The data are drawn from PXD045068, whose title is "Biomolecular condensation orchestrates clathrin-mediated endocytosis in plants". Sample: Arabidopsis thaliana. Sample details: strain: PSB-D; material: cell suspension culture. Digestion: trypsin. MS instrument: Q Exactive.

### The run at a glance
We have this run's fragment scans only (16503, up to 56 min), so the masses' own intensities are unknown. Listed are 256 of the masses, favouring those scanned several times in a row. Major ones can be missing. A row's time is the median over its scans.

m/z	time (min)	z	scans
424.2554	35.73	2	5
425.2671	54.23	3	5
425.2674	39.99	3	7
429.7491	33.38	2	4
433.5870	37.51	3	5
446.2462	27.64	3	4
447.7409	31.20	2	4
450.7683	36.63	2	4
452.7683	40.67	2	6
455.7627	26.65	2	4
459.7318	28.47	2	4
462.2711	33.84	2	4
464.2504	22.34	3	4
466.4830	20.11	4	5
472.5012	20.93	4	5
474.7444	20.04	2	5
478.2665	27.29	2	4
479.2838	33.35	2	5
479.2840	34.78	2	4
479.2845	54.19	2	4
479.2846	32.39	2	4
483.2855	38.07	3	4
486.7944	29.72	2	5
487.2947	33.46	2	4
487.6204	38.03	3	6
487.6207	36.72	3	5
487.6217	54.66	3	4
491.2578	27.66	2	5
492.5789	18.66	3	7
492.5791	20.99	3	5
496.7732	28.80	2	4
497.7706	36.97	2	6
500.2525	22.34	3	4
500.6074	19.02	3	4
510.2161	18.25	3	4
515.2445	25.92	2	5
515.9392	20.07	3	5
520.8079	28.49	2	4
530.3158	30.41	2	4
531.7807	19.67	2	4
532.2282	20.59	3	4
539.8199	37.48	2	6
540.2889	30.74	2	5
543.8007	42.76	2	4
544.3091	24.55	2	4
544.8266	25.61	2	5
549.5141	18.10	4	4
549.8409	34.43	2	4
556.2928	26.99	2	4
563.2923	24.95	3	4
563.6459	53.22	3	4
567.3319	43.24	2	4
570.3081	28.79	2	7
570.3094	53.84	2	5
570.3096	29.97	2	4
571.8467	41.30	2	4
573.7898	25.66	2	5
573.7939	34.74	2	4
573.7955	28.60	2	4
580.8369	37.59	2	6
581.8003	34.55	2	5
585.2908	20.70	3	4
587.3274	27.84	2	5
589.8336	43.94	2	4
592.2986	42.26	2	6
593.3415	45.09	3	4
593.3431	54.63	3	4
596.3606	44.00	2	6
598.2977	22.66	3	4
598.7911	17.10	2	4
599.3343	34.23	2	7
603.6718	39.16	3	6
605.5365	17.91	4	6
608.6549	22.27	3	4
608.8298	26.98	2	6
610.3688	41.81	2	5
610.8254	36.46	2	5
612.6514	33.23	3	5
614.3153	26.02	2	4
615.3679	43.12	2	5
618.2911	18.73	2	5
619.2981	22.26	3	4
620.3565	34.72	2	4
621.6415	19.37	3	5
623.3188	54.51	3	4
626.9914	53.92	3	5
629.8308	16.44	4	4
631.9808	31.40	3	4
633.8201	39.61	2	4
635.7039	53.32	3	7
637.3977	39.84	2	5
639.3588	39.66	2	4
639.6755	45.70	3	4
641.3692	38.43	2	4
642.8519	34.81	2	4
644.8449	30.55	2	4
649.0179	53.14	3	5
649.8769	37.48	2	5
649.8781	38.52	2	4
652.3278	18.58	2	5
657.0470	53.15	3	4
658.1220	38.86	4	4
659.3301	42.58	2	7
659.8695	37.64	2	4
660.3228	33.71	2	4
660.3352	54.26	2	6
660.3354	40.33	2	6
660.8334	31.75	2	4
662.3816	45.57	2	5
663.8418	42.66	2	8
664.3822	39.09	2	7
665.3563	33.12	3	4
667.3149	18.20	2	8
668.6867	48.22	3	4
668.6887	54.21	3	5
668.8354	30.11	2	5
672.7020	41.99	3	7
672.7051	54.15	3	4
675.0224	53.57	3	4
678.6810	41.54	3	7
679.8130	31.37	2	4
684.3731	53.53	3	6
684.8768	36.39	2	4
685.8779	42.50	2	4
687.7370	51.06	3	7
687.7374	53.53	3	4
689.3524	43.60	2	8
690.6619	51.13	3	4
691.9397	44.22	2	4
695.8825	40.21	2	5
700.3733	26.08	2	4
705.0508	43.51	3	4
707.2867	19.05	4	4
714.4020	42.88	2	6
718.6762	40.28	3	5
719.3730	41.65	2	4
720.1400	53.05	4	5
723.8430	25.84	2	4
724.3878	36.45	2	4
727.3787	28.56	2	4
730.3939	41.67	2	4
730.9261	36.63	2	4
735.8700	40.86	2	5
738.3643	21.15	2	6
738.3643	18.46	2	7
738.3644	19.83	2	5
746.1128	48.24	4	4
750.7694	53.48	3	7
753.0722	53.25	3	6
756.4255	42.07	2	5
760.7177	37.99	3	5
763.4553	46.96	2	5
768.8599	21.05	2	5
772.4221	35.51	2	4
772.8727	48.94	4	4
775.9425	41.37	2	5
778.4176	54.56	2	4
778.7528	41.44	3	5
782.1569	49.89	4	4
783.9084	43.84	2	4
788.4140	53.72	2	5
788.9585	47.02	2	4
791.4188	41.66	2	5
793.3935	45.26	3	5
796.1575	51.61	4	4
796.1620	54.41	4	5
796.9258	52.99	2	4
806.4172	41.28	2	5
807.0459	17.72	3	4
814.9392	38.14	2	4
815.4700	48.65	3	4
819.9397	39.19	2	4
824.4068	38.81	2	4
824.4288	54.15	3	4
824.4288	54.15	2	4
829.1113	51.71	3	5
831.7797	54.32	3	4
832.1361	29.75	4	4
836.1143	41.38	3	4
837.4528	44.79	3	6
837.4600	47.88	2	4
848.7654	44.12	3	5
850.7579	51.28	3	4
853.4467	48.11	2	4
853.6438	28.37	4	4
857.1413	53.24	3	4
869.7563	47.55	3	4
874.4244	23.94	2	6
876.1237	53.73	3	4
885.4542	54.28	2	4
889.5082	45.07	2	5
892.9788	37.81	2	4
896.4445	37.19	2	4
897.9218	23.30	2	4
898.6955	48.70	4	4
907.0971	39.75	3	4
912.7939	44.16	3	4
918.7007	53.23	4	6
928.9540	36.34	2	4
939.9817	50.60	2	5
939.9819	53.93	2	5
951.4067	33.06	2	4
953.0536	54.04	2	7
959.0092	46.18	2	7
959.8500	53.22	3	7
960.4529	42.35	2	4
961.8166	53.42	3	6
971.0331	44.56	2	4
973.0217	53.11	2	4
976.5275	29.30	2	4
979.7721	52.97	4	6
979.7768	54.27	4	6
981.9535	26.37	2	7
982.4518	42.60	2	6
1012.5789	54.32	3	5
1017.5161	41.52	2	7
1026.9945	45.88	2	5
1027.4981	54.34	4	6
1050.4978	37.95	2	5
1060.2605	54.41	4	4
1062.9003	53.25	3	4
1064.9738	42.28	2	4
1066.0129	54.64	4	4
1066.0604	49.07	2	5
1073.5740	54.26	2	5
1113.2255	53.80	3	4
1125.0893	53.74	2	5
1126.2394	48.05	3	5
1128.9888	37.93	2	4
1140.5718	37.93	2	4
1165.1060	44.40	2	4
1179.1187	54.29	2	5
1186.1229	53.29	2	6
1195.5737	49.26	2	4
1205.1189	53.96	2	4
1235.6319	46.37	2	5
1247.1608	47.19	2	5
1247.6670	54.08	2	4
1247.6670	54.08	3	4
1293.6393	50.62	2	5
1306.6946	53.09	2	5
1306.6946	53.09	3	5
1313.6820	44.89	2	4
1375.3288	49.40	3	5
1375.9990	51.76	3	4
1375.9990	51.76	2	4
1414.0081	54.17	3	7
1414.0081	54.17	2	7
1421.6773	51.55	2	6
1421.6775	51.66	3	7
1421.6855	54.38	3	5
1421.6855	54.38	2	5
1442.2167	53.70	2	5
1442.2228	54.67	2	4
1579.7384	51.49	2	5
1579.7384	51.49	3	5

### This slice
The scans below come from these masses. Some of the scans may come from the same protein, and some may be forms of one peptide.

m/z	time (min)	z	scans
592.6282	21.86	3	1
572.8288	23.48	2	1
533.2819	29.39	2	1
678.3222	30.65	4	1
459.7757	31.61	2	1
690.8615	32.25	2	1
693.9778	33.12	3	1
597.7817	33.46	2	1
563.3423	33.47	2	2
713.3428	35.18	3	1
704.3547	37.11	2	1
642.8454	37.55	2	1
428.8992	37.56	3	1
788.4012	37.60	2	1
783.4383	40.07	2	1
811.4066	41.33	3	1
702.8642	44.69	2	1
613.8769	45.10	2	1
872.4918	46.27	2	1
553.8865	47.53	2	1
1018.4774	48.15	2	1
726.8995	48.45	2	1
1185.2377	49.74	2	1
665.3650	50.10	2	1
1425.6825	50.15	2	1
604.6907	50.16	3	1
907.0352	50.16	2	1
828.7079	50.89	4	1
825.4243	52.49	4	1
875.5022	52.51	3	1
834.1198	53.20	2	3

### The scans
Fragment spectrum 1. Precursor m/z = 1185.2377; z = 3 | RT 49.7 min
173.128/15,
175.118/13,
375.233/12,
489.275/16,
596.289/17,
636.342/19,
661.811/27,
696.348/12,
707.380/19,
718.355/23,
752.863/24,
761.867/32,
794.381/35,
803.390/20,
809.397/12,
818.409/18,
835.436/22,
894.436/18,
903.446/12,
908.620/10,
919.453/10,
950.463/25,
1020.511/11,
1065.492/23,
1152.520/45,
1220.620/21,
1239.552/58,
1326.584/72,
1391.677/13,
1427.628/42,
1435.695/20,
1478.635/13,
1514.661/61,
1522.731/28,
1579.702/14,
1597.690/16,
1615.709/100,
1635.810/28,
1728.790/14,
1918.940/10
Fragment ions: 175.118 -> y1 | 375.233 -> y3 | 489.275 -> y4 | 636.342 -> y5 | 707.380 -> y6 | 835.436 -> y7 | 950.463 -> y8 | 1065.492 -> y9 | 1152.520 -> y10 | 1239.552 -> y11 | 1326.584 -> y12 | 1427.628 -> y13 | 1514.661 -> y14 | 1615.709 -> y15 | 1728.790 -> y16 | 1220.620 -> b11 | 1391.677 -> b13 | 696.348 -> b13^2 | 1522.731 -> b14 | 761.867 -> b14^2 | 1635.810 -> b15 | 818.409 -> b15^2 | 1597.690 -> y15-18 | 752.863 -> b14-18^2 | 809.397 -> b15-18^2 | 903.446 -> b17-18^2 | 173.128 -> a2
Call: SLPGIEELHLMGNMISTITSTSSSDDQAFNSLR with an M+2 precursor, probability 0.99
From: Tubulin-folding cofactor E (TFCE, Q8GRL7)

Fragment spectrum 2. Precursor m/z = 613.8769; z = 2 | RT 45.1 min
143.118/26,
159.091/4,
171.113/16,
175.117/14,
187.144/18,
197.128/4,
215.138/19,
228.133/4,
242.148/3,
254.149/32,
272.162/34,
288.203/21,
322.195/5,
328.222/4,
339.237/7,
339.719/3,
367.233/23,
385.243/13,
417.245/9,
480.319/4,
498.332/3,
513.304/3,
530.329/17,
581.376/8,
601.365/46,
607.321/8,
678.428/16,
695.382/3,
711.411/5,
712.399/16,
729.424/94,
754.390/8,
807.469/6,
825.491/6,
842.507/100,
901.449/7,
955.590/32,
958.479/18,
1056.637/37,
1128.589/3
Fragment ions: 175.117 -> y1 | 288.203 -> y2 | 417.245 -> y3 | 530.329 -> y4 | 601.365 -> y5 | 729.424 -> y6 | 842.507 -> y7 | 955.590 -> y8 | 1056.637 -> y9 | 171.113 -> b2 | 272.162 -> b3 | 385.243 -> b4 | 498.332 -> b5 | 513.304 -> y4-17 | 711.411 -> y6-18 | 712.399 -> y6-17 | 254.149 -> b3-18 | 367.233 -> b4-18 | 480.319 -> b5-18 | 143.118 -> a2 | 187.144 -> internal-IT-28 | 197.128 -> internal-IT-18 | 215.138 -> internal-IT | 242.148 -> internal-LQ | 328.222 -> internal-ITL
Call: GITLLQALELR, probability 0.99
From: Tubulin-folding cofactor E (TFCE, Q8GRL7)
Apparently also in the isolation window: VGIGFFGEVFR (2+, m/z 614.33): 607.321 -> y5 | 754.390 -> y6 | 901.449 -> y7 | 958.479 -> y8

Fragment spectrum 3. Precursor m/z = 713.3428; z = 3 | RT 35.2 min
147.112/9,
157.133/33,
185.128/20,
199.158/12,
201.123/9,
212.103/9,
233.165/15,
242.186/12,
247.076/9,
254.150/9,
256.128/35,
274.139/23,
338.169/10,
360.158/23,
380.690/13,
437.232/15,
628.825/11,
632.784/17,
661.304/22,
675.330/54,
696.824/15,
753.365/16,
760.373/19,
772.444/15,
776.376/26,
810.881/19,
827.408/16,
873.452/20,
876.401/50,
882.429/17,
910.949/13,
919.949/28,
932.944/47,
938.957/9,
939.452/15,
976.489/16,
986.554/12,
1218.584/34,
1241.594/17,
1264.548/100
Fragment ions: 147.112 -> y1 | 1264.548 -> y10 | 632.784 -> y10^2 | 696.824 -> y11^2 | 753.365 -> y12^2 | 810.881 -> y13^2 | 876.401 -> y14^2 | 932.944 -> y15^2 | 274.139 -> b3 | 256.128 -> b3-18 | 360.158 -> internal-LMD
Call: SSVLMDIKPWDDETDMKK, probability 0.90
From: Elongation factor 1-delta 2 (At2g18110, Q9SI20)
Apparently also in the isolation window: ALSDHHVLLEGTLLKPNMVTPGSESAK (4+, m/z 711.88): 185.128 -> b2 | 661.304 -> b6 | 675.330 -> y7 | 760.373 -> b7 | 776.376 -> y8 | 873.452 -> b8

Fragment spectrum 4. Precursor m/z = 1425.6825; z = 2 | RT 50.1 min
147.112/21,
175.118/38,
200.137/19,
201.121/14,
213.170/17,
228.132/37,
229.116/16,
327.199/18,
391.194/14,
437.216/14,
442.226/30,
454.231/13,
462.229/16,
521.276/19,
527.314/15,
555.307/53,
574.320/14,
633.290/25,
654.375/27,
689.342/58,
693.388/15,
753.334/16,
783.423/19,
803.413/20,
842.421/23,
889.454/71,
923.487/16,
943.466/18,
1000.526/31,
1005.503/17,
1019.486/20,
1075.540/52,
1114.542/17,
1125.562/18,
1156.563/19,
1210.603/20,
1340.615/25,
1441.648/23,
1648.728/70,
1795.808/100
Fragment ions: 147.112 -> y1 | 574.320 -> y5 | 689.342 -> y6 | 889.454 -> y8 | 1075.540 -> y9 | 1648.728 -> y14 | 1795.808 -> y15 | 228.132 -> b2 | 327.199 -> b3 | 442.226 -> b4 | 555.307 -> b5 | 654.375 -> b6 | 783.423 -> b7 | 201.121 -> y2-17 | 923.487 -> b9-18 | 200.137 -> a2 | 527.314 -> a5 | 229.116 -> internal-DL
Call: NIVDLVEASLFSDNQEWSIDEQVAK with an M+1 precursor, probability 0.90
From: AUGMIN subunit 7 (AUG7, Q0WTP1)

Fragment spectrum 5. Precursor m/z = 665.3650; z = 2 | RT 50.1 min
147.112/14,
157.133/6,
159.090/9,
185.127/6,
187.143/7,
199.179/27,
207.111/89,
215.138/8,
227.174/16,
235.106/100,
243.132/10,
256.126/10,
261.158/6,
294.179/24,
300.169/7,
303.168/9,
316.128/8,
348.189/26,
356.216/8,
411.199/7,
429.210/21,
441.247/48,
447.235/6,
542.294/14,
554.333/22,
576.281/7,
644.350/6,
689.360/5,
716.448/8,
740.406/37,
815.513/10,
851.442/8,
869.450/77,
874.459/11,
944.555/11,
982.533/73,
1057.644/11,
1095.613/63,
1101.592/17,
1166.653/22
Fragment ions: 147.112 -> y1 | 294.179 -> y2 | 441.247 -> y3 | 554.333 -> y4 | 740.406 -> y5 | 869.450 -> y6 | 982.533 -> y7 | 1095.613 -> y8 | 1166.653 -> y9 | 235.106 -> b2 | 348.189 -> b3 | 851.442 -> y6-18 | 207.111 -> a2 | 157.133 -> internal-AL-28 | 185.127 -> internal-AL | 199.179 -> internal-LL-28 | 215.138 -> internal-LE-28 | 227.174 -> internal-LL | 243.132 -> internal-LE | 261.158 -> internal-LF | 300.169 -> internal-WL | 316.128 -> internal-EW | 356.216 -> internal-LLE | 411.199 -> internal-LEW-18 | 429.210 -> internal-LEW | 447.235 -> internal-WLF | 542.294 -> internal-LLEW | 576.281 -> internal-EWLF | 159.090 -> Imm-W
Call: YALLEWLFFK, probability 0.99
From: AUGMIN subunit 7 (AUG7, Q0WTP1)

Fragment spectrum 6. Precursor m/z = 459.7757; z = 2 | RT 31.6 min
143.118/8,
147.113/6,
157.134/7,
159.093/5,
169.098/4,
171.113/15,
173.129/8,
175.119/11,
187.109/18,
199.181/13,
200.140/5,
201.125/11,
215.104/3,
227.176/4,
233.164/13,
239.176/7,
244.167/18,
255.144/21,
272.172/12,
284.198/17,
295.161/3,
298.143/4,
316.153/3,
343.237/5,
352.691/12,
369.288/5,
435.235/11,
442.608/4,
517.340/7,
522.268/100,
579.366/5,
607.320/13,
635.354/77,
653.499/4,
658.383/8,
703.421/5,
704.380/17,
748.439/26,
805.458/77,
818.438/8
Fragment ions: 175.119 -> y1 | 272.172 -> y2 | 435.235 -> y3 | 522.268 -> y4 | 635.354 -> y5 | 748.439 -> y6 | 805.458 -> y7 | 171.113 -> b2 | 284.198 -> b3 | 255.144 -> y2-17 | 143.118 -> a2 | 173.129 -> internal-LS-28 | 199.181 -> internal-LL-28 | 201.125 -> internal-LS | 227.176 -> internal-LL
Call: LGLLSYPR, probability 0.99
From: a variant or close relative of AUGMIN subunit 7 (AUG7, Q0WTP1)

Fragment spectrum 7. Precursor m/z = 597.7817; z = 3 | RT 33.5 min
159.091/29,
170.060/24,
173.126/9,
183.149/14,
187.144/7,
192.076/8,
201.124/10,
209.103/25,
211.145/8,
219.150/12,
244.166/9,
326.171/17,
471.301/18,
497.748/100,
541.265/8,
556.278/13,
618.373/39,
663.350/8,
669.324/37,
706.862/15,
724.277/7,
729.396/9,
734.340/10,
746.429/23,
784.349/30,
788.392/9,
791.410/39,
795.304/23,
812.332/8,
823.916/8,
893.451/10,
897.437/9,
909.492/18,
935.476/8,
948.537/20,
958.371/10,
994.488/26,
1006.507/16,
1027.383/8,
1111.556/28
Fragment ions: nothing assigned
Call: unidentified

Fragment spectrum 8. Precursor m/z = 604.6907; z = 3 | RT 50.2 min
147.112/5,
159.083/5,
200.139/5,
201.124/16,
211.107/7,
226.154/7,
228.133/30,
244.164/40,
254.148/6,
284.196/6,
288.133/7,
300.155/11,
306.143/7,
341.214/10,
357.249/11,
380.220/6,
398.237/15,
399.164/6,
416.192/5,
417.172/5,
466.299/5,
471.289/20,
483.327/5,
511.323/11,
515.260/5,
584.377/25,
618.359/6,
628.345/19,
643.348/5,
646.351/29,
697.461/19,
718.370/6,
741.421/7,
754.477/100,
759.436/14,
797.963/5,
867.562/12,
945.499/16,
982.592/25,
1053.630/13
Fragment ions: 147.112 -> y1 | 244.164 -> y2 | 357.249 -> y3 | 471.289 -> y4 | 584.377 -> y5 | 697.461 -> y6 | 754.477 -> y7 | 867.562 -> y8 | 982.592 -> y9 | 1053.630 -> y10 | 228.133 -> b2 | 646.351 -> b6 | 759.436 -> b7 | 945.499 -> b9 | 226.154 -> y2-18 | 211.107 -> b2-17 | 515.260 -> b5-18 | 628.345 -> b6-18 | 741.421 -> b7-18 | 200.139 -> a2 | 618.359 -> a6 | 284.196 -> internal-IGL | 288.133 -> internal-FGT-18 | 300.155 -> internal-LAD | 306.143 -> internal-FGT | 341.214 -> internal-LIN | 398.237 -> internal-GLIN
Call: VQFGTLLADIGLINLPK, probability 0.99
From: DExH-box ATP-dependent RNA helicase DExH7, chloroplastic (At1g58060, F4I9Q5)

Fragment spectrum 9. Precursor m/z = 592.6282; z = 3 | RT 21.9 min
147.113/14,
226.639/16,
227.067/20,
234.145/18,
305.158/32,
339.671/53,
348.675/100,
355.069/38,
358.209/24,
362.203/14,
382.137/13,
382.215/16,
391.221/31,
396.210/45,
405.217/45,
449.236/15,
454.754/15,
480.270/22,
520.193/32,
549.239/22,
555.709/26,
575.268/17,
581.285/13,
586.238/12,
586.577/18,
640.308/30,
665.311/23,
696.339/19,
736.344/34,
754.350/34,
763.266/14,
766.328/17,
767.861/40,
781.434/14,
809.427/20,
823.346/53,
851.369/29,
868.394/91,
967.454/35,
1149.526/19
Fragment ions: 640.308 -> y5 | 754.350 -> y6 | 868.394 -> y7 | 967.454 -> y8 | 480.270 -> b4 | 305.158 -> b5^2 | 696.339 -> b6 | 348.675 -> b6^2 | 809.427 -> b7 | 405.217 -> b7^2 | 454.754 -> b8^2 | 736.344 -> y6-18 | 851.369 -> y7-17 | 339.671 -> b6-18^2 | 396.210 -> b7-18^2 | 781.434 -> a7
Call: RVSHESLVNNSTYNR, probability 0.99
From: Uncharacterized protein At4g26450 (At4g26450, P0CB21)

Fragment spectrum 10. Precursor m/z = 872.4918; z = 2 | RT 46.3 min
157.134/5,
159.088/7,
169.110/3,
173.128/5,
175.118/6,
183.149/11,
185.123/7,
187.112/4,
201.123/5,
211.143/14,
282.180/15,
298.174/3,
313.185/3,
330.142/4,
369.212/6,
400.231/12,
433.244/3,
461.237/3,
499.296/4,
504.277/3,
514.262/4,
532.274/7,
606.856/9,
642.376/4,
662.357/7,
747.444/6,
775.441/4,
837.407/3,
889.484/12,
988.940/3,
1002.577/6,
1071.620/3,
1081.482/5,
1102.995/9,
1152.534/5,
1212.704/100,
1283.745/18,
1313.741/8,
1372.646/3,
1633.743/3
Fragment ions: 175.118 -> y1 | 400.231 -> y3 | 499.296 -> y4 | 662.357 -> y5 | 775.441 -> y6 | 889.484 -> y7 | 1002.577 -> y8 | 1212.704 -> y10 | 606.856 -> y10^2 | 1283.745 -> y11 | 642.376 -> y11^2 | 747.444 -> y13^2 | 461.237 -> b4 | 532.274 -> b5 | 330.142 -> b3-18 | 514.262 -> b5-18 | 433.244 -> a4 | 504.277 -> a5 | 183.149 -> internal-PL-28 | 211.143 -> internal-PL | 282.180 -> internal-PLA | 298.174 -> internal-SPL | 369.212 -> internal-SPLA
Call: YSPLAPLINLYVPQR, probability 0.99
From: Methyltransferase type 11 domain-containing protein (Q9LUT4)

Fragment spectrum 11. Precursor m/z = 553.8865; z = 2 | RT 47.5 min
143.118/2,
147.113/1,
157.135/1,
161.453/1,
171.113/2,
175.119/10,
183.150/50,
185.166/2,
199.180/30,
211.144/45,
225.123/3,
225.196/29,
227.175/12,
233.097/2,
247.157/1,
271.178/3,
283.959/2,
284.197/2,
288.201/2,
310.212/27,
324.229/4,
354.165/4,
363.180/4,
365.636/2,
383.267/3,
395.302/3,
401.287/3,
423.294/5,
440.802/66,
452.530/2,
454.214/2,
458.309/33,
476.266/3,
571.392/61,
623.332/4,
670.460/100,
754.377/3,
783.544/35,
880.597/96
Fragment ions: 175.119 -> y1 | 288.201 -> y2 | 401.287 -> y3 | 458.309 -> y4 | 571.392 -> y5 | 670.460 -> y6 | 783.544 -> y7 | 880.597 -> y8 | 440.802 -> y8^2 | 227.175 -> b2 | 324.229 -> b3 | 271.178 -> y2-17 | 199.180 -> a2 | 143.118 -> internal-IG-28 | 171.113 -> internal-IG | 183.150 -> internal-LP-28 | 211.144 -> internal-LP | 284.197 -> internal-IGL | 310.212 -> internal-PLV | 383.267 -> internal-LVIG | 423.294 -> internal-LPLV
Call: LLPLVIGLLR, probability 0.99
From: Vacuolar protein sorting-associated protein 54, chloroplastic (VPS54, F4JT76)

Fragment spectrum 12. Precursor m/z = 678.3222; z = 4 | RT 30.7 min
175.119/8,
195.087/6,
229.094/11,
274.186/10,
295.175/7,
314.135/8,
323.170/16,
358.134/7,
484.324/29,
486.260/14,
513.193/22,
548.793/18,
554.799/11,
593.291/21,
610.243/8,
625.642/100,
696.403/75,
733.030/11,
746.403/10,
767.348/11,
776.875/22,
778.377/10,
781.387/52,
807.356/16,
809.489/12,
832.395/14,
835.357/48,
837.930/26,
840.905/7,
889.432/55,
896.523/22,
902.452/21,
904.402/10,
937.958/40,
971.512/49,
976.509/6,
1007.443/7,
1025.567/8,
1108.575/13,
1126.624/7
Fragment ions: nothing assigned
Call: none found

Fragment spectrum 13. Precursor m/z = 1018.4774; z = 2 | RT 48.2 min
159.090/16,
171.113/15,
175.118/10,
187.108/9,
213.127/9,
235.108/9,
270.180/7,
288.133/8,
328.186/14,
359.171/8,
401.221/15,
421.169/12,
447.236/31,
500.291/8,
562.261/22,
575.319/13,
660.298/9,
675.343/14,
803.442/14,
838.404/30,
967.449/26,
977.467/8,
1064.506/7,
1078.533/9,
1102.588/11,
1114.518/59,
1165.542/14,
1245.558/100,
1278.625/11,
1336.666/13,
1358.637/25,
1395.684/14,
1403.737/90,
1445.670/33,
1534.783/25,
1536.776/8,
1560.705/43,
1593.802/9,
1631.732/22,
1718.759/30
Fragment ions: 447.236 -> y4 | 562.261 -> y5 | 675.343 -> y6 | 838.404 -> y7 | 967.449 -> y8 | 1114.518 -> y9 | 1245.558 -> y10 | 1358.637 -> y11 | 1445.670 -> y12 | 1560.705 -> y13 | 1631.732 -> y14 | 1718.759 -> y15 | 171.113 -> b2 | 660.298 -> b7-18 | 235.108 -> internal-FS | 421.169 -> internal-FSAD | 159.090 -> Imm-W
Call: VAFSADSIMFEYLDGGWK, probability 0.99
From: Nuclear pore complex protein NUP50A (NUP50A, Q9C829)
Apparently also in the isolation window: VGLMVMPGFWIGGSVIQSR (2+, m/z 1017.54): 175.118 -> y1 | 270.180 -> b3 | 401.221 -> b4 | 500.291 -> b5 | 1403.737 -> y13 | 1534.783 -> y14

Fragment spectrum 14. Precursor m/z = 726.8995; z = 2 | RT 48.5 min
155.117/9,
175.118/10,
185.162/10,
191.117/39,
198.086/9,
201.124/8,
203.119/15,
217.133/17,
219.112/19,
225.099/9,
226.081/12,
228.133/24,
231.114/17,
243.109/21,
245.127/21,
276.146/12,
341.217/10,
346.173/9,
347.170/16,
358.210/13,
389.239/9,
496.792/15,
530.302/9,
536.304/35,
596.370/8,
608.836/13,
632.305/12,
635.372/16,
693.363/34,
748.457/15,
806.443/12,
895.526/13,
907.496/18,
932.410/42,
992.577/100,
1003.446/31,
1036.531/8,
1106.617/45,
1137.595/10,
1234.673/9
Fragment ions: 389.239 -> y3 | 536.304 -> y4 | 635.372 -> y5 | 748.457 -> y6 | 895.526 -> y7 | 992.577 -> y8 | 496.792 -> y8^2 | 1106.617 -> y9 | 1234.673 -> y10 | 219.112 -> b2 | 347.170 -> b3 | 608.836 -> y10-18^2 | 191.117 -> a2 | 217.133 -> internal-PF-28 | 243.109 -> internal-QN | 245.127 -> internal-PF | 358.210 -> internal-PFL
Call: AFQNPFLVFLEK, probability 0.99
From: DExH-box ATP-dependent RNA helicase DExH7, chloroplastic (At1g58060, F4I9Q5)
Apparently also in the isolation window: LNLAALIFANMAGNENTQNR (3+, m/z 725.70): 175.118 -> y1 | 228.133 -> b2 | 341.217 -> b3 | 596.370 -> b6 | 632.305 -> y5 | 932.410 -> y8 | 1003.446 -> y9

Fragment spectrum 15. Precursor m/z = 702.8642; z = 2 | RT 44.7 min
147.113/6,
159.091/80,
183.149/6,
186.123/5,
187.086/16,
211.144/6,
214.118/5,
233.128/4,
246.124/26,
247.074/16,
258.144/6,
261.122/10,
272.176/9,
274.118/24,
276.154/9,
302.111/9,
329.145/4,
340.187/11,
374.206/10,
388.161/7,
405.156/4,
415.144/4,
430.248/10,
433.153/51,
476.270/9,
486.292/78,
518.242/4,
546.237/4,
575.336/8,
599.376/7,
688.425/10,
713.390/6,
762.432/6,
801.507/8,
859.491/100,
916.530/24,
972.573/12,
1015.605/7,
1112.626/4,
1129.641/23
Fragment ions: 147.113 -> y1 | 276.154 -> y2 | 486.292 -> y4 | 599.376 -> y5 | 762.432 -> y6 | 859.491 -> y7 | 430.248 -> y7^2 | 972.573 -> y8 | 247.074 -> b2 | 433.153 -> b3 | 546.237 -> b4 | 258.144 -> y2-18 | 415.144 -> b3-18 | 405.156 -> a3 | 518.242 -> a4 | 183.149 -> internal-LP-28 | 211.144 -> internal-LP | 233.128 -> internal-PY-28 | 261.122 -> internal-PY | 302.111 -> internal-DW | 340.187 -> internal-PIE | 374.206 -> internal-LPY | 713.390 -> internal-PYIPIE | 159.091 -> Imm-W
Call: MDWLPYIPIEK, probability 0.99
From: Protein HEAT INTOLERANT 4 (HIT4, A2RVJ8)
Apparently also in the isolation window: SWNVDILVDTIK (2+, m/z 701.88): 274.118 -> b2 | 388.161 -> b3 | 476.270 -> y4 | 575.336 -> y5 | 688.425 -> y6 | 801.507 -> y7 | 916.530 -> y8 | 1015.605 -> y9 | 1129.641 -> y10

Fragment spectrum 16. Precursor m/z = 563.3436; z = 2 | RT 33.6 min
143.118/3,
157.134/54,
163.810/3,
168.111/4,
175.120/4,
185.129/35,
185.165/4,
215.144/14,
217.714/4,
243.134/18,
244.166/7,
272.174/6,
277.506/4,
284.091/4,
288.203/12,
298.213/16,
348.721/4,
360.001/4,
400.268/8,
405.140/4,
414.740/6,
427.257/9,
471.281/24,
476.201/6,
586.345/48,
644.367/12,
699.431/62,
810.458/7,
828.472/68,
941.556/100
Fragment ions: nothing assigned
Call: no peptide assigned

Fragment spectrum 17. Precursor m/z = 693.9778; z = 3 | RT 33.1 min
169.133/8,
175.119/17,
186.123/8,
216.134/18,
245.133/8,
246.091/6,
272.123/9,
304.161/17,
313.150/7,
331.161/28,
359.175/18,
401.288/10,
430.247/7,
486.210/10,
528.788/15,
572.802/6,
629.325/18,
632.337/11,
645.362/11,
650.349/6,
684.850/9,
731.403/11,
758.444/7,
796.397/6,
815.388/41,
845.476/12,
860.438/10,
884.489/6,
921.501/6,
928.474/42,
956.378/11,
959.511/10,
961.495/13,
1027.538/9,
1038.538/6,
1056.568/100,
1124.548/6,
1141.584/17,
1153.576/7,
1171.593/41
Fragment ions: 175.119 -> y1 | 632.337 -> y5 | 731.403 -> y6 | 860.438 -> y7 | 961.495 -> y8 | 1124.548 -> y9 | 486.210 -> b4 | 956.378 -> b8
Call: HAYNPDEEYTEVESQLR, probability 0.90
From: AUGMIN subunit 7 (AUG7, Q0WTP1)
Apparently also in the isolation window: IMNVLGEPIDER (2+, m/z 693.36): 245.133 -> b2 | 304.161 -> y2 | 359.175 -> b3 | 629.325 -> y5 | 815.388 -> y7 | 928.474 -> y8 | 1027.538 -> y9 | 1141.584 -> y10

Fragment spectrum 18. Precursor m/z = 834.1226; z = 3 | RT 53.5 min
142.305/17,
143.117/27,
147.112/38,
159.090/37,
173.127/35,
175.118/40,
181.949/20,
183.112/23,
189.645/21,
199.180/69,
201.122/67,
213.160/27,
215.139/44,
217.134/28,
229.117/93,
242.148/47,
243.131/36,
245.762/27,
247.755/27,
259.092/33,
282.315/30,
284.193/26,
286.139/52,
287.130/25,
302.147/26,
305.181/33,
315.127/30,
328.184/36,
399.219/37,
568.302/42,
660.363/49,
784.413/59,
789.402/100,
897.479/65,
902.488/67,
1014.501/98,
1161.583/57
Fragment ions: nothing assigned
Call: no reliable match

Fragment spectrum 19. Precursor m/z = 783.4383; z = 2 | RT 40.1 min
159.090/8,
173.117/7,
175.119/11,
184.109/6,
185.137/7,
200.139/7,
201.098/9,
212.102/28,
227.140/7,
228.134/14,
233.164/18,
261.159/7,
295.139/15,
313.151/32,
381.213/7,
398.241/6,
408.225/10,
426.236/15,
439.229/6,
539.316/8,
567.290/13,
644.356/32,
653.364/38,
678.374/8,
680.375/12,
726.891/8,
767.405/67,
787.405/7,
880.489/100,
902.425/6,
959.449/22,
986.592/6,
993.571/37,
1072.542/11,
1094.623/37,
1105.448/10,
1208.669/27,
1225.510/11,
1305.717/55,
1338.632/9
Fragment ions: 175.119 -> y1 | 439.229 -> y3 | 567.290 -> y4 | 680.375 -> y5 | 767.405 -> y6 | 880.489 -> y7 | 993.571 -> y8 | 1094.623 -> y9 | 1208.669 -> y10 | 1305.717 -> y11 | 653.364 -> y11^2 | 726.891 -> y12^2 | 261.159 -> b2 | 644.356 -> y11-18^2 | 233.164 -> a2 | 184.109 -> internal-PN-28 | 212.102 -> internal-PN | 295.139 -> internal-PNT-18 | 313.151 -> internal-PNT | 426.236 -> internal-PNTI | 539.316 -> internal-PNTII
Call: LFPNTIISIQTYR, probability 0.99
From: Spliceosome-associated protein 130 A (SAP130A, P0DKL4)

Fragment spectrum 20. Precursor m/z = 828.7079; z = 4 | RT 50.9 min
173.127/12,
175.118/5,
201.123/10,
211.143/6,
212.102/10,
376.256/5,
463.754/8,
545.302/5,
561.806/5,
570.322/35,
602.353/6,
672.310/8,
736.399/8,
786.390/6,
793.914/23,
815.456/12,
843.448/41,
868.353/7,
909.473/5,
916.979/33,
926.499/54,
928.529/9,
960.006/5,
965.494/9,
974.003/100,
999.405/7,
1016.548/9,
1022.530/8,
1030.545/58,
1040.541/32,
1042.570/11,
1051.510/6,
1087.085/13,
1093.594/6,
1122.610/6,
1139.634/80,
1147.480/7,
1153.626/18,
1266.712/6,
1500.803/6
Fragment ions: 602.353 -> y5 | 815.456 -> y7 | 1139.634 -> y10 | 570.322 -> y10^2 | 211.143 -> b2 | 1093.594 -> b9 | 736.399 -> b12^2 | 793.914 -> b13^2 | 843.448 -> b14^2 | 916.979 -> b15^2 | 974.003 -> b16^2 | 1030.545 -> b17^2 | 1087.085 -> b18^2 | 1122.610 -> y10-17 | 561.806 -> y10-17^2 | 965.494 -> b16-17^2 | 212.102 -> internal-PN
Call: LPLNHEILYHLQDVFNLLPNLNVNELVK, probability 0.90
From: 26S proteasome non-ATPase regulatory subunit 7 homolog A (RPN8A, O24412) (or a close relative)

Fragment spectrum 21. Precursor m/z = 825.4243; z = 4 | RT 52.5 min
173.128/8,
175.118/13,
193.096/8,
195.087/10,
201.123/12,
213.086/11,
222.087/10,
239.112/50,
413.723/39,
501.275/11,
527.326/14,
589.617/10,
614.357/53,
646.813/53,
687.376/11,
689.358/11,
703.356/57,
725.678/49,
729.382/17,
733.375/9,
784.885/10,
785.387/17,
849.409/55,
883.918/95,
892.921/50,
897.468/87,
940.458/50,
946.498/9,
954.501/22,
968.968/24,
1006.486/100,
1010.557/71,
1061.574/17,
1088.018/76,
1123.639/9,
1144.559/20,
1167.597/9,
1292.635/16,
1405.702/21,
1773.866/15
Fragment ions: 175.118 -> y1 | 527.326 -> y5 | 614.357 -> y6 | 729.382 -> y7 | 413.723 -> y8^2 | 897.468 -> y9 | 1010.557 -> y10 | 1123.639 -> y11 | 239.112 -> b2 | 646.813 -> b11^2 | 1405.702 -> b12 | 703.356 -> b12^2 | 784.885 -> b13^2 | 849.409 -> b14^2 | 892.921 -> b15^2 | 1006.486 -> b17^2 | 1088.018 -> b18^2 | 725.678 -> b18^3 | 1144.559 -> b19^2 | 883.918 -> b15-18^2 | 940.458 -> b16-18^2 | 173.128 -> internal-VT-28 | 201.123 -> internal-VT | 213.086 -> internal-PD | 785.387 -> b13^2 iso1
Call: THPVTTHFLEEIYESINYLLAPDSPAALR with an M+1 precursor, probability 0.99
From: DExH-box ATP-dependent RNA helicase DExH7, chloroplastic (At1g58060, F4I9Q5)

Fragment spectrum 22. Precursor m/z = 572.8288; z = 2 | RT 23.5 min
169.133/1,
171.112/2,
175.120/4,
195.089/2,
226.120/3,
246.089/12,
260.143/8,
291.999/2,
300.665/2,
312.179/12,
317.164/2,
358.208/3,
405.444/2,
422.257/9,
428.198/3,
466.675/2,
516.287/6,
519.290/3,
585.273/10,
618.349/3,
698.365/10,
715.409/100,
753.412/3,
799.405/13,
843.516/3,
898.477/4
Fragment ions: 175.120 -> y1 | 519.290 -> y5 | 260.143 -> y5^2 | 618.349 -> y6 | 715.409 -> y7 | 358.208 -> y7^2 | 843.516 -> y8 | 422.257 -> y8^2 | 516.287 -> y10^2 | 171.112 -> b2 | 317.164 -> internal-GMK
Call: LGMKPVTGVSR, probability 0.99
From: Nascent polypeptide-associated complex subunit alpha-like protein 2 (At3g49470, Q94JX9)

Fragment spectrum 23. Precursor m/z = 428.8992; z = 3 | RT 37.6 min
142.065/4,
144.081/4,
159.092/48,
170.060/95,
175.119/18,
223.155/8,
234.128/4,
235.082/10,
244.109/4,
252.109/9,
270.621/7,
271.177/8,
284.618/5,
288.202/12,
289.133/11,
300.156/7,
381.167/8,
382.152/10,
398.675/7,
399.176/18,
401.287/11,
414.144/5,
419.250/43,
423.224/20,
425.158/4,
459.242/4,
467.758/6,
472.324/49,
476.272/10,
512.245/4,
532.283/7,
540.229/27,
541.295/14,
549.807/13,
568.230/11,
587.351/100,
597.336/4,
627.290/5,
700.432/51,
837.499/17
Fragment ions: 175.119 -> y1 | 288.202 -> y2 | 401.287 -> y3 | 472.324 -> y4 | 587.351 -> y5 | 700.432 -> y6 | 837.499 -> y7 | 419.250 -> y7^2 | 476.272 -> y8^2 | 549.807 -> y9^2 | 271.177 -> y2-17 | 467.758 -> y8-17^2 | 541.295 -> y9-17^2 | 568.230 -> b4-17 | 284.618 -> b4-17^2 | 398.675 -> b6-17^2 | 423.224 -> prec-17^3 | 252.109 -> internal-NH | 300.156 -> internal-IDA | 399.176 -> internal-FNH | 159.092 -> Imm-W
Call: WFNHIDALLR, probability 0.99
From: Elongation factor 1-delta 2 (At2g18110, Q9SI20)

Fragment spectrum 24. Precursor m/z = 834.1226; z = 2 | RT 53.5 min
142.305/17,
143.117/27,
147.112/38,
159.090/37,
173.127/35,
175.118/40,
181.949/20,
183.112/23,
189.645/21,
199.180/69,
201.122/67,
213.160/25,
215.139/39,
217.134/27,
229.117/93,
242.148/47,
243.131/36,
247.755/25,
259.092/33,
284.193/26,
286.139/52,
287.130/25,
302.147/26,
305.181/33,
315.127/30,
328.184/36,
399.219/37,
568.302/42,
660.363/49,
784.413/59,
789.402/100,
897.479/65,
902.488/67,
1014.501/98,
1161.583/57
Fragment ions: nothing assigned
Call: unidentified

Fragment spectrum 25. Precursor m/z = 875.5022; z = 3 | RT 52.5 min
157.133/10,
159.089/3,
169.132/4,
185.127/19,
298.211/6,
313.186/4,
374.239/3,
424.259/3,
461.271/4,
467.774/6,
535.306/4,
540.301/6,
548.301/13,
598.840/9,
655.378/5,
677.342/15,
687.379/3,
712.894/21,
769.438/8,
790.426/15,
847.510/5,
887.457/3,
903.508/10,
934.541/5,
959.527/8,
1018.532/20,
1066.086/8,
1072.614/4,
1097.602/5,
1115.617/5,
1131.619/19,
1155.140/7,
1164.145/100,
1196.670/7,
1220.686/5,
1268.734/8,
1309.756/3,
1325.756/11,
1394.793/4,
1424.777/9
Fragment ions: 374.239 -> y3 | 461.271 -> y4 | 548.301 -> y5 | 677.342 -> y6 | 790.426 -> y7 | 903.508 -> y8 | 1018.532 -> y9 | 1131.619 -> y10 | 1066.086 -> y19^2 | 1115.617 -> y20^2 | 1164.145 -> y21^2 | 1220.686 -> y22^2 | 185.127 -> b2 | 298.211 -> b3 | 1155.140 -> y21-18^2 | 157.133 -> a2
Call: ALLPVANRPVLSYVLDLLESSNLK, probability 0.99
From: Translation initiation factor eIF2B subunit gamma (At5g19485, Q1G3F7)

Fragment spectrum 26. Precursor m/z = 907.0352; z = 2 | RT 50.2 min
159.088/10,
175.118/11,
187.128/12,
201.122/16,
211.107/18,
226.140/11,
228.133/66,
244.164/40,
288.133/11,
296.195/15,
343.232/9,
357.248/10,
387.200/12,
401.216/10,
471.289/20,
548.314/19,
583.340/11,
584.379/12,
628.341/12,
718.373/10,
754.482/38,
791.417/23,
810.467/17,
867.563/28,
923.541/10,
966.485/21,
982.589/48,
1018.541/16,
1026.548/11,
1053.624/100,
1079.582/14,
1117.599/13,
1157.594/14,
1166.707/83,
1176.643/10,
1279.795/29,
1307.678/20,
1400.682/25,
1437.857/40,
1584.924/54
Fragment ions: 244.164 -> y2 | 357.248 -> y3 | 471.289 -> y4 | 584.379 -> y5 | 754.482 -> y7 | 867.563 -> y8 | 982.589 -> y9 | 1053.624 -> y10 | 1166.707 -> y11 | 1279.795 -> y12 | 1437.857 -> y14 | 1584.924 -> y15 | 228.133 -> b2 | 211.107 -> b2-17 | 628.341 -> b6-18
Call: VQFGTLLADIGLINLPK with an M+1 precursor, probability 0.99
From: DExH-box ATP-dependent RNA helicase DExH7, chloroplastic (At1g58060, F4I9Q5)

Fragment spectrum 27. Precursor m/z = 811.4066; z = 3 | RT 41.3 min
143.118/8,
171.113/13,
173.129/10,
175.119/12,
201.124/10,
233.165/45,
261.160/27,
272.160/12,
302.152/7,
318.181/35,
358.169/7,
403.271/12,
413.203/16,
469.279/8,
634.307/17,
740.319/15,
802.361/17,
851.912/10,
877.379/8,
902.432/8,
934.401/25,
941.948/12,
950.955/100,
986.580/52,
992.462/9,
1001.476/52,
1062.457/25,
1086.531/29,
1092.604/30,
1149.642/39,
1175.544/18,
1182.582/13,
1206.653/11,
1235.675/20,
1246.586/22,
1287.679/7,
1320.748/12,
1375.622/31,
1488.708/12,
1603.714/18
Fragment ions: 175.119 -> y1 | 740.319 -> y6 | 877.379 -> y7 | 934.401 -> y8 | 1062.457 -> y9 | 1175.544 -> y10 | 1246.586 -> y11 | 1375.622 -> y12 | 1488.708 -> y13 | 851.912 -> y15^2 | 902.432 -> y16^2 | 950.955 -> y17^2 | 1001.476 -> y18^2 | 1086.531 -> y20^2 | 261.160 -> b2 | 318.181 -> b3 | 941.948 -> y17-18^2 | 992.462 -> y18-18^2 | 233.165 -> a2 | 143.118 -> internal-LG-28 | 171.113 -> internal-LG | 173.129 -> internal-TV-28 | 201.124 -> internal-TV | 272.160 -> internal-GIT | 413.203 -> internal-PTVD
Call: FLGITPTVDIEAIQGHGTYEDR, probability 0.99
From: AUGMIN subunit 7 (AUG7, Q0WTP1)

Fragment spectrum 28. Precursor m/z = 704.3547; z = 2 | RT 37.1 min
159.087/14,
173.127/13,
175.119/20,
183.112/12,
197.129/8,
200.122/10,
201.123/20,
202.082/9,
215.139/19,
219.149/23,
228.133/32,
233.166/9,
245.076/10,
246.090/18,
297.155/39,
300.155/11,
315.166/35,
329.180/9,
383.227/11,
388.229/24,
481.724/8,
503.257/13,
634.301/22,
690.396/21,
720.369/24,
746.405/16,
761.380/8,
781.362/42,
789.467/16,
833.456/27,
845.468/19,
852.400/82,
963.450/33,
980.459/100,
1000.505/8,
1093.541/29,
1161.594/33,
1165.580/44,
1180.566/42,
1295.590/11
Fragment ions: 175.119 -> y1 | 388.229 -> y3 | 503.257 -> y4 | 634.301 -> y5 | 781.362 -> y6 | 852.400 -> y7 | 980.459 -> y8 | 1093.541 -> y9 | 1180.566 -> y10 | 228.133 -> b2 | 315.166 -> b3 | 481.724 -> y8-18^2 | 297.155 -> b3-18 | 173.127 -> internal-SI-28 | 183.112 -> internal-SI-18 | 201.123 -> internal-SI | 202.082 -> internal-NS | 329.180 -> internal-SIQ
Call: LNSIQAFMDVNR, probability 0.99
From: Translation initiation factor eIF2B subunit gamma (At5g19485, Q1G3F7)

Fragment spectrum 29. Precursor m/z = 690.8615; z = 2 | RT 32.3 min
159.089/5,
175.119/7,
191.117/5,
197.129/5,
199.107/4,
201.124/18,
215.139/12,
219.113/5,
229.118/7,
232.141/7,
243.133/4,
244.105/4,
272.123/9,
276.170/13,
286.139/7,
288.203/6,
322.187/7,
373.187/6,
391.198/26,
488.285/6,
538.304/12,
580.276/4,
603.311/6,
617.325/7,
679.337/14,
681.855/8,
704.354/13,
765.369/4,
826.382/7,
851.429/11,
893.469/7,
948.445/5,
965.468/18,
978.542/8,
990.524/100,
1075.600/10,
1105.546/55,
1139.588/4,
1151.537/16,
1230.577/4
Fragment ions: 175.119 -> y1 | 322.187 -> y2 | 580.276 -> y4 | 679.337 -> y5 | 893.469 -> y7 | 990.524 -> y8 | 1105.546 -> y9 | 617.325 -> y10^2 | 276.170 -> b2 | 391.198 -> b3 | 373.187 -> b3-18 | 681.855 -> prec-18^2 | 197.129 -> internal-TI-18 | 199.107 -> internal-PT | 215.139 -> internal-TI
Call: FKDPTIVEEFR, probability 0.99
From: Nuclear pore complex protein NUP50A (NUP50A, Q9C829)
Apparently also in the isolation window: DLGENFTDAEIR (2+, m/z 690.33): 229.118 -> b2 | 286.139 -> b3 | 288.203 -> y2 | 488.285 -> y4 | 603.311 -> y5 | 704.354 -> y6 | 851.429 -> y7 | 965.468 -> y8 | 1151.537 -> y10

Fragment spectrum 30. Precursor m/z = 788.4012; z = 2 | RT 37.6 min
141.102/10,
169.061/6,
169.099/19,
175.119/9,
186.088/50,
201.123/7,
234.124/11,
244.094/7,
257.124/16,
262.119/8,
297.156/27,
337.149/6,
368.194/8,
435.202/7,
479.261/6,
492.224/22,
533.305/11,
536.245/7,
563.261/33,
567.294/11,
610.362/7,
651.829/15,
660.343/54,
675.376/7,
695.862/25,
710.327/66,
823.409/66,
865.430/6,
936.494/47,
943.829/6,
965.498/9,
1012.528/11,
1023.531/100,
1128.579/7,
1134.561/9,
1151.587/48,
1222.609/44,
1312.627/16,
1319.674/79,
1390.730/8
Fragment ions: 175.119 -> y1 | 435.202 -> y3 | 492.224 -> y4 | 563.261 -> y5 | 710.327 -> y6 | 823.409 -> y7 | 936.494 -> y8 | 1023.531 -> y9 | 1151.587 -> y10 | 1319.674 -> y12 | 660.343 -> y12^2 | 695.862 -> y13^2 | 186.088 -> b2 | 257.124 -> b3 | 1134.561 -> y10-17 | 567.294 -> y10-18^2 | 651.829 -> y12-17^2 | 169.061 -> b2-17 | 337.149 -> b4-17 | 536.245 -> b6-17 | 141.102 -> internal-AP-28 | 169.099 -> internal-AP | 201.123 -> internal-SL | 297.156 -> internal-PAQ | 368.194 -> internal-APAQ
Call: ANAPAQSLLFAGMER, probability 0.99
From: AUGMIN subunit 7 (AUG7, Q0WTP1)

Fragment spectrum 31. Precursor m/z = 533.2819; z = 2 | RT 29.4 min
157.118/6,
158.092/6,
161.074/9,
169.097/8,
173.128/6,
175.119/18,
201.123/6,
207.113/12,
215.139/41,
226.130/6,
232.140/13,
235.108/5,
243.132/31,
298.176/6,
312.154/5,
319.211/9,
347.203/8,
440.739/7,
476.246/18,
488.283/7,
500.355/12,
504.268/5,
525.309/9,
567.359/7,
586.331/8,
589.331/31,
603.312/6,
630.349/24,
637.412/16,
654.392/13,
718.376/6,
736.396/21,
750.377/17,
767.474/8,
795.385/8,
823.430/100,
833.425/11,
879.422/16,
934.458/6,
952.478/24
Fragment ions: 175.119 -> y1 | 347.203 -> y3 | 476.246 -> y4 | 589.331 -> y5 | 736.396 -> y6 | 823.430 -> y7 | 952.478 -> y8 | 243.132 -> b2 | 158.092 -> y1-17 | 934.458 -> y8-18 | 312.154 -> b3-18 | 215.139 -> a2 | 207.113 -> internal-SF-28 | 235.108 -> internal-SF
Call: LESFLETAR, probability 0.99
From: AUGMIN subunit 7 (AUG7, Q0WTP1)

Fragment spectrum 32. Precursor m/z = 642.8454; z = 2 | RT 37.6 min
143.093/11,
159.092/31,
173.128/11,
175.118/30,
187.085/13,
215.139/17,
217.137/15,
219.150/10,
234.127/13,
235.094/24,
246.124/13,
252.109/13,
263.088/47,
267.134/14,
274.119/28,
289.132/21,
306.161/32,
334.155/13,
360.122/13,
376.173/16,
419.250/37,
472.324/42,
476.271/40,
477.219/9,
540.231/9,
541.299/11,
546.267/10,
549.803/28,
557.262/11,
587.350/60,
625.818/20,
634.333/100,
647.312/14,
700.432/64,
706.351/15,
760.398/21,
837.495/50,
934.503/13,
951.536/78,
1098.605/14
The same neutral mass as scan 23, at another charge and at about the same time. Recurring here: scan 23's y1, y4, y5, y6, y7, y7^2, y8^2 and y9^2.
Fragment ions: 175.118 -> y1 | 472.324 -> y4 | 587.350 -> y5 | 700.432 -> y6 | 837.495 -> y7 | 419.250 -> y7^2 | 951.536 -> y8 | 476.271 -> y8^2 | 1098.605 -> y9 | 549.803 -> y9^2 | 334.155 -> b2 | 934.503 -> y8-17 | 306.161 -> a2 | 634.333 -> prec-17^2 | 252.109 -> internal-NH | 159.092 -> Imm-W
Call: WFNHIDALLR, probability 0.99
From: Elongation factor 1-delta 2 (At2g18110, Q9SI20)

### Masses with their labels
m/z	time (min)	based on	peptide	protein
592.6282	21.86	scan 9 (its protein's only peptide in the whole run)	RVSHESLVNNSTYNR	At4g26450 (rests on one peptide)
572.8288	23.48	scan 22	LGMKPVTGVSR	At3g49470
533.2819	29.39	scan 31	LESFLETAR	AUG7
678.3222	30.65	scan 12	not assigned	-
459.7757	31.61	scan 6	LGLLSYPR	a variant or close relative of AUG7
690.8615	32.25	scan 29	FKDPTIVEEFR	NUP50A
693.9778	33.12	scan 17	HAYNPDEEYTEVESQLR	AUG7
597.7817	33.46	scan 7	not assigned	-
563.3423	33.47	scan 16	not assigned	-
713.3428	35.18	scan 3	SSVLMDIKPWDDETDMKK	At2g18110
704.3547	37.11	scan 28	LNSIQAFMDVNR	Translation initiation factor eIF2B subunit gamma (Q1G3F7)
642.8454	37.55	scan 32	WFNHIDALLR	At2g18110
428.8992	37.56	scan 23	WFNHIDALLR	At2g18110
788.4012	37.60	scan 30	ANAPAQSLLFAGMER	AUG7
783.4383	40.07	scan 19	LFPNTIISIQTYR	SAP130A
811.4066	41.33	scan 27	FLGITPTVDIEAIQGHGTYEDR	AUG7
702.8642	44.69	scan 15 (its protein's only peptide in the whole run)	MDWLPYIPIEK	HIT4 (rests on one peptide)
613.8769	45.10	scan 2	GITLLQALELR	TFCE
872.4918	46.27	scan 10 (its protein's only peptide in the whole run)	YSPLAPLINLYVPQR	Methyltransferase type 11 domain-containing protein (Q9LUT4) (rests on one peptide)
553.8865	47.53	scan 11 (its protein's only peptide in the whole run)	LLPLVIGLLR	VPS54 (rests on one peptide)
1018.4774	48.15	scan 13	VAFSADSIMFEYLDGGWK	NUP50A
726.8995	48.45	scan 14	AFQNPFLVFLEK	At1g58060
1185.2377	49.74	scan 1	SLPGIEELHLMGNMISTITSTSSSDDQAFNSLR with an M+2 precursor	TFCE
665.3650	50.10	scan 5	YALLEWLFFK	AUG7
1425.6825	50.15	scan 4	NIVDLVEASLFSDNQEWSIDEQVAK with an M+1 precursor	AUG7
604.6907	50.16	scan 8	VQFGTLLADIGLINLPK	At1g58060
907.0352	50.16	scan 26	VQFGTLLADIGLINLPK with an M+1 precursor	At1g58060
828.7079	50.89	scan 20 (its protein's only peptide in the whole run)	LPLNHEILYHLQDVFNLLPNLNVNELVK	RPN8A (or a close relative) (rests on one peptide)
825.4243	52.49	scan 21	THPVTTHFLEEIYESINYLLAPDSPAALR with an M+1 precursor	At1g58060
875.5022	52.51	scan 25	ALLPVANRPVLSYVLDLLESSNLK	Translation initiation factor eIF2B subunit gamma (Q1G3F7)
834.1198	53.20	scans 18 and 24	not assigned	-

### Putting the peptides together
- Scans 1 and 2: 2 peptides of Tubulin-folding cofactor E (TFCE, Q8GRL7). These scans cover residues 83-93 and 232-264 of its 531 residues.
- Scans 3, 23 and 32: 2 peptides of Elongation factor 1-delta 2 (At2g18110, Q9SI20). These scans cover residues 56-65 and 143-160 of its 231 residues.
- Scans 4, 5, 6, 17, 27, 30 and 31: 7 peptides of AUGMIN subunit 7 (AUG7, Q0WTP1) or of its close relatives.
- Scans 8, 14, 21 and 26: 3 peptides of DExH-box ATP-dependent RNA helicase DExH7, chloroplastic (At1g58060, F4I9Q5). These scans cover residues 804-832, 1241-1257 and 1350-1361 of its 1459 residues.
- Scans 13 and 29: 2 peptides of Nuclear pore complex protein NUP50A (NUP50A, Q9C829). These scans cover residues 306-323 and 395-405 of its 440 residues.
- Scans 25 and 28: 2 peptides of Translation initiation factor eIF2B subunit gamma (At5g19485, Q1G3F7). These scans cover residues 27-50 and 318-329 of its 456 residues.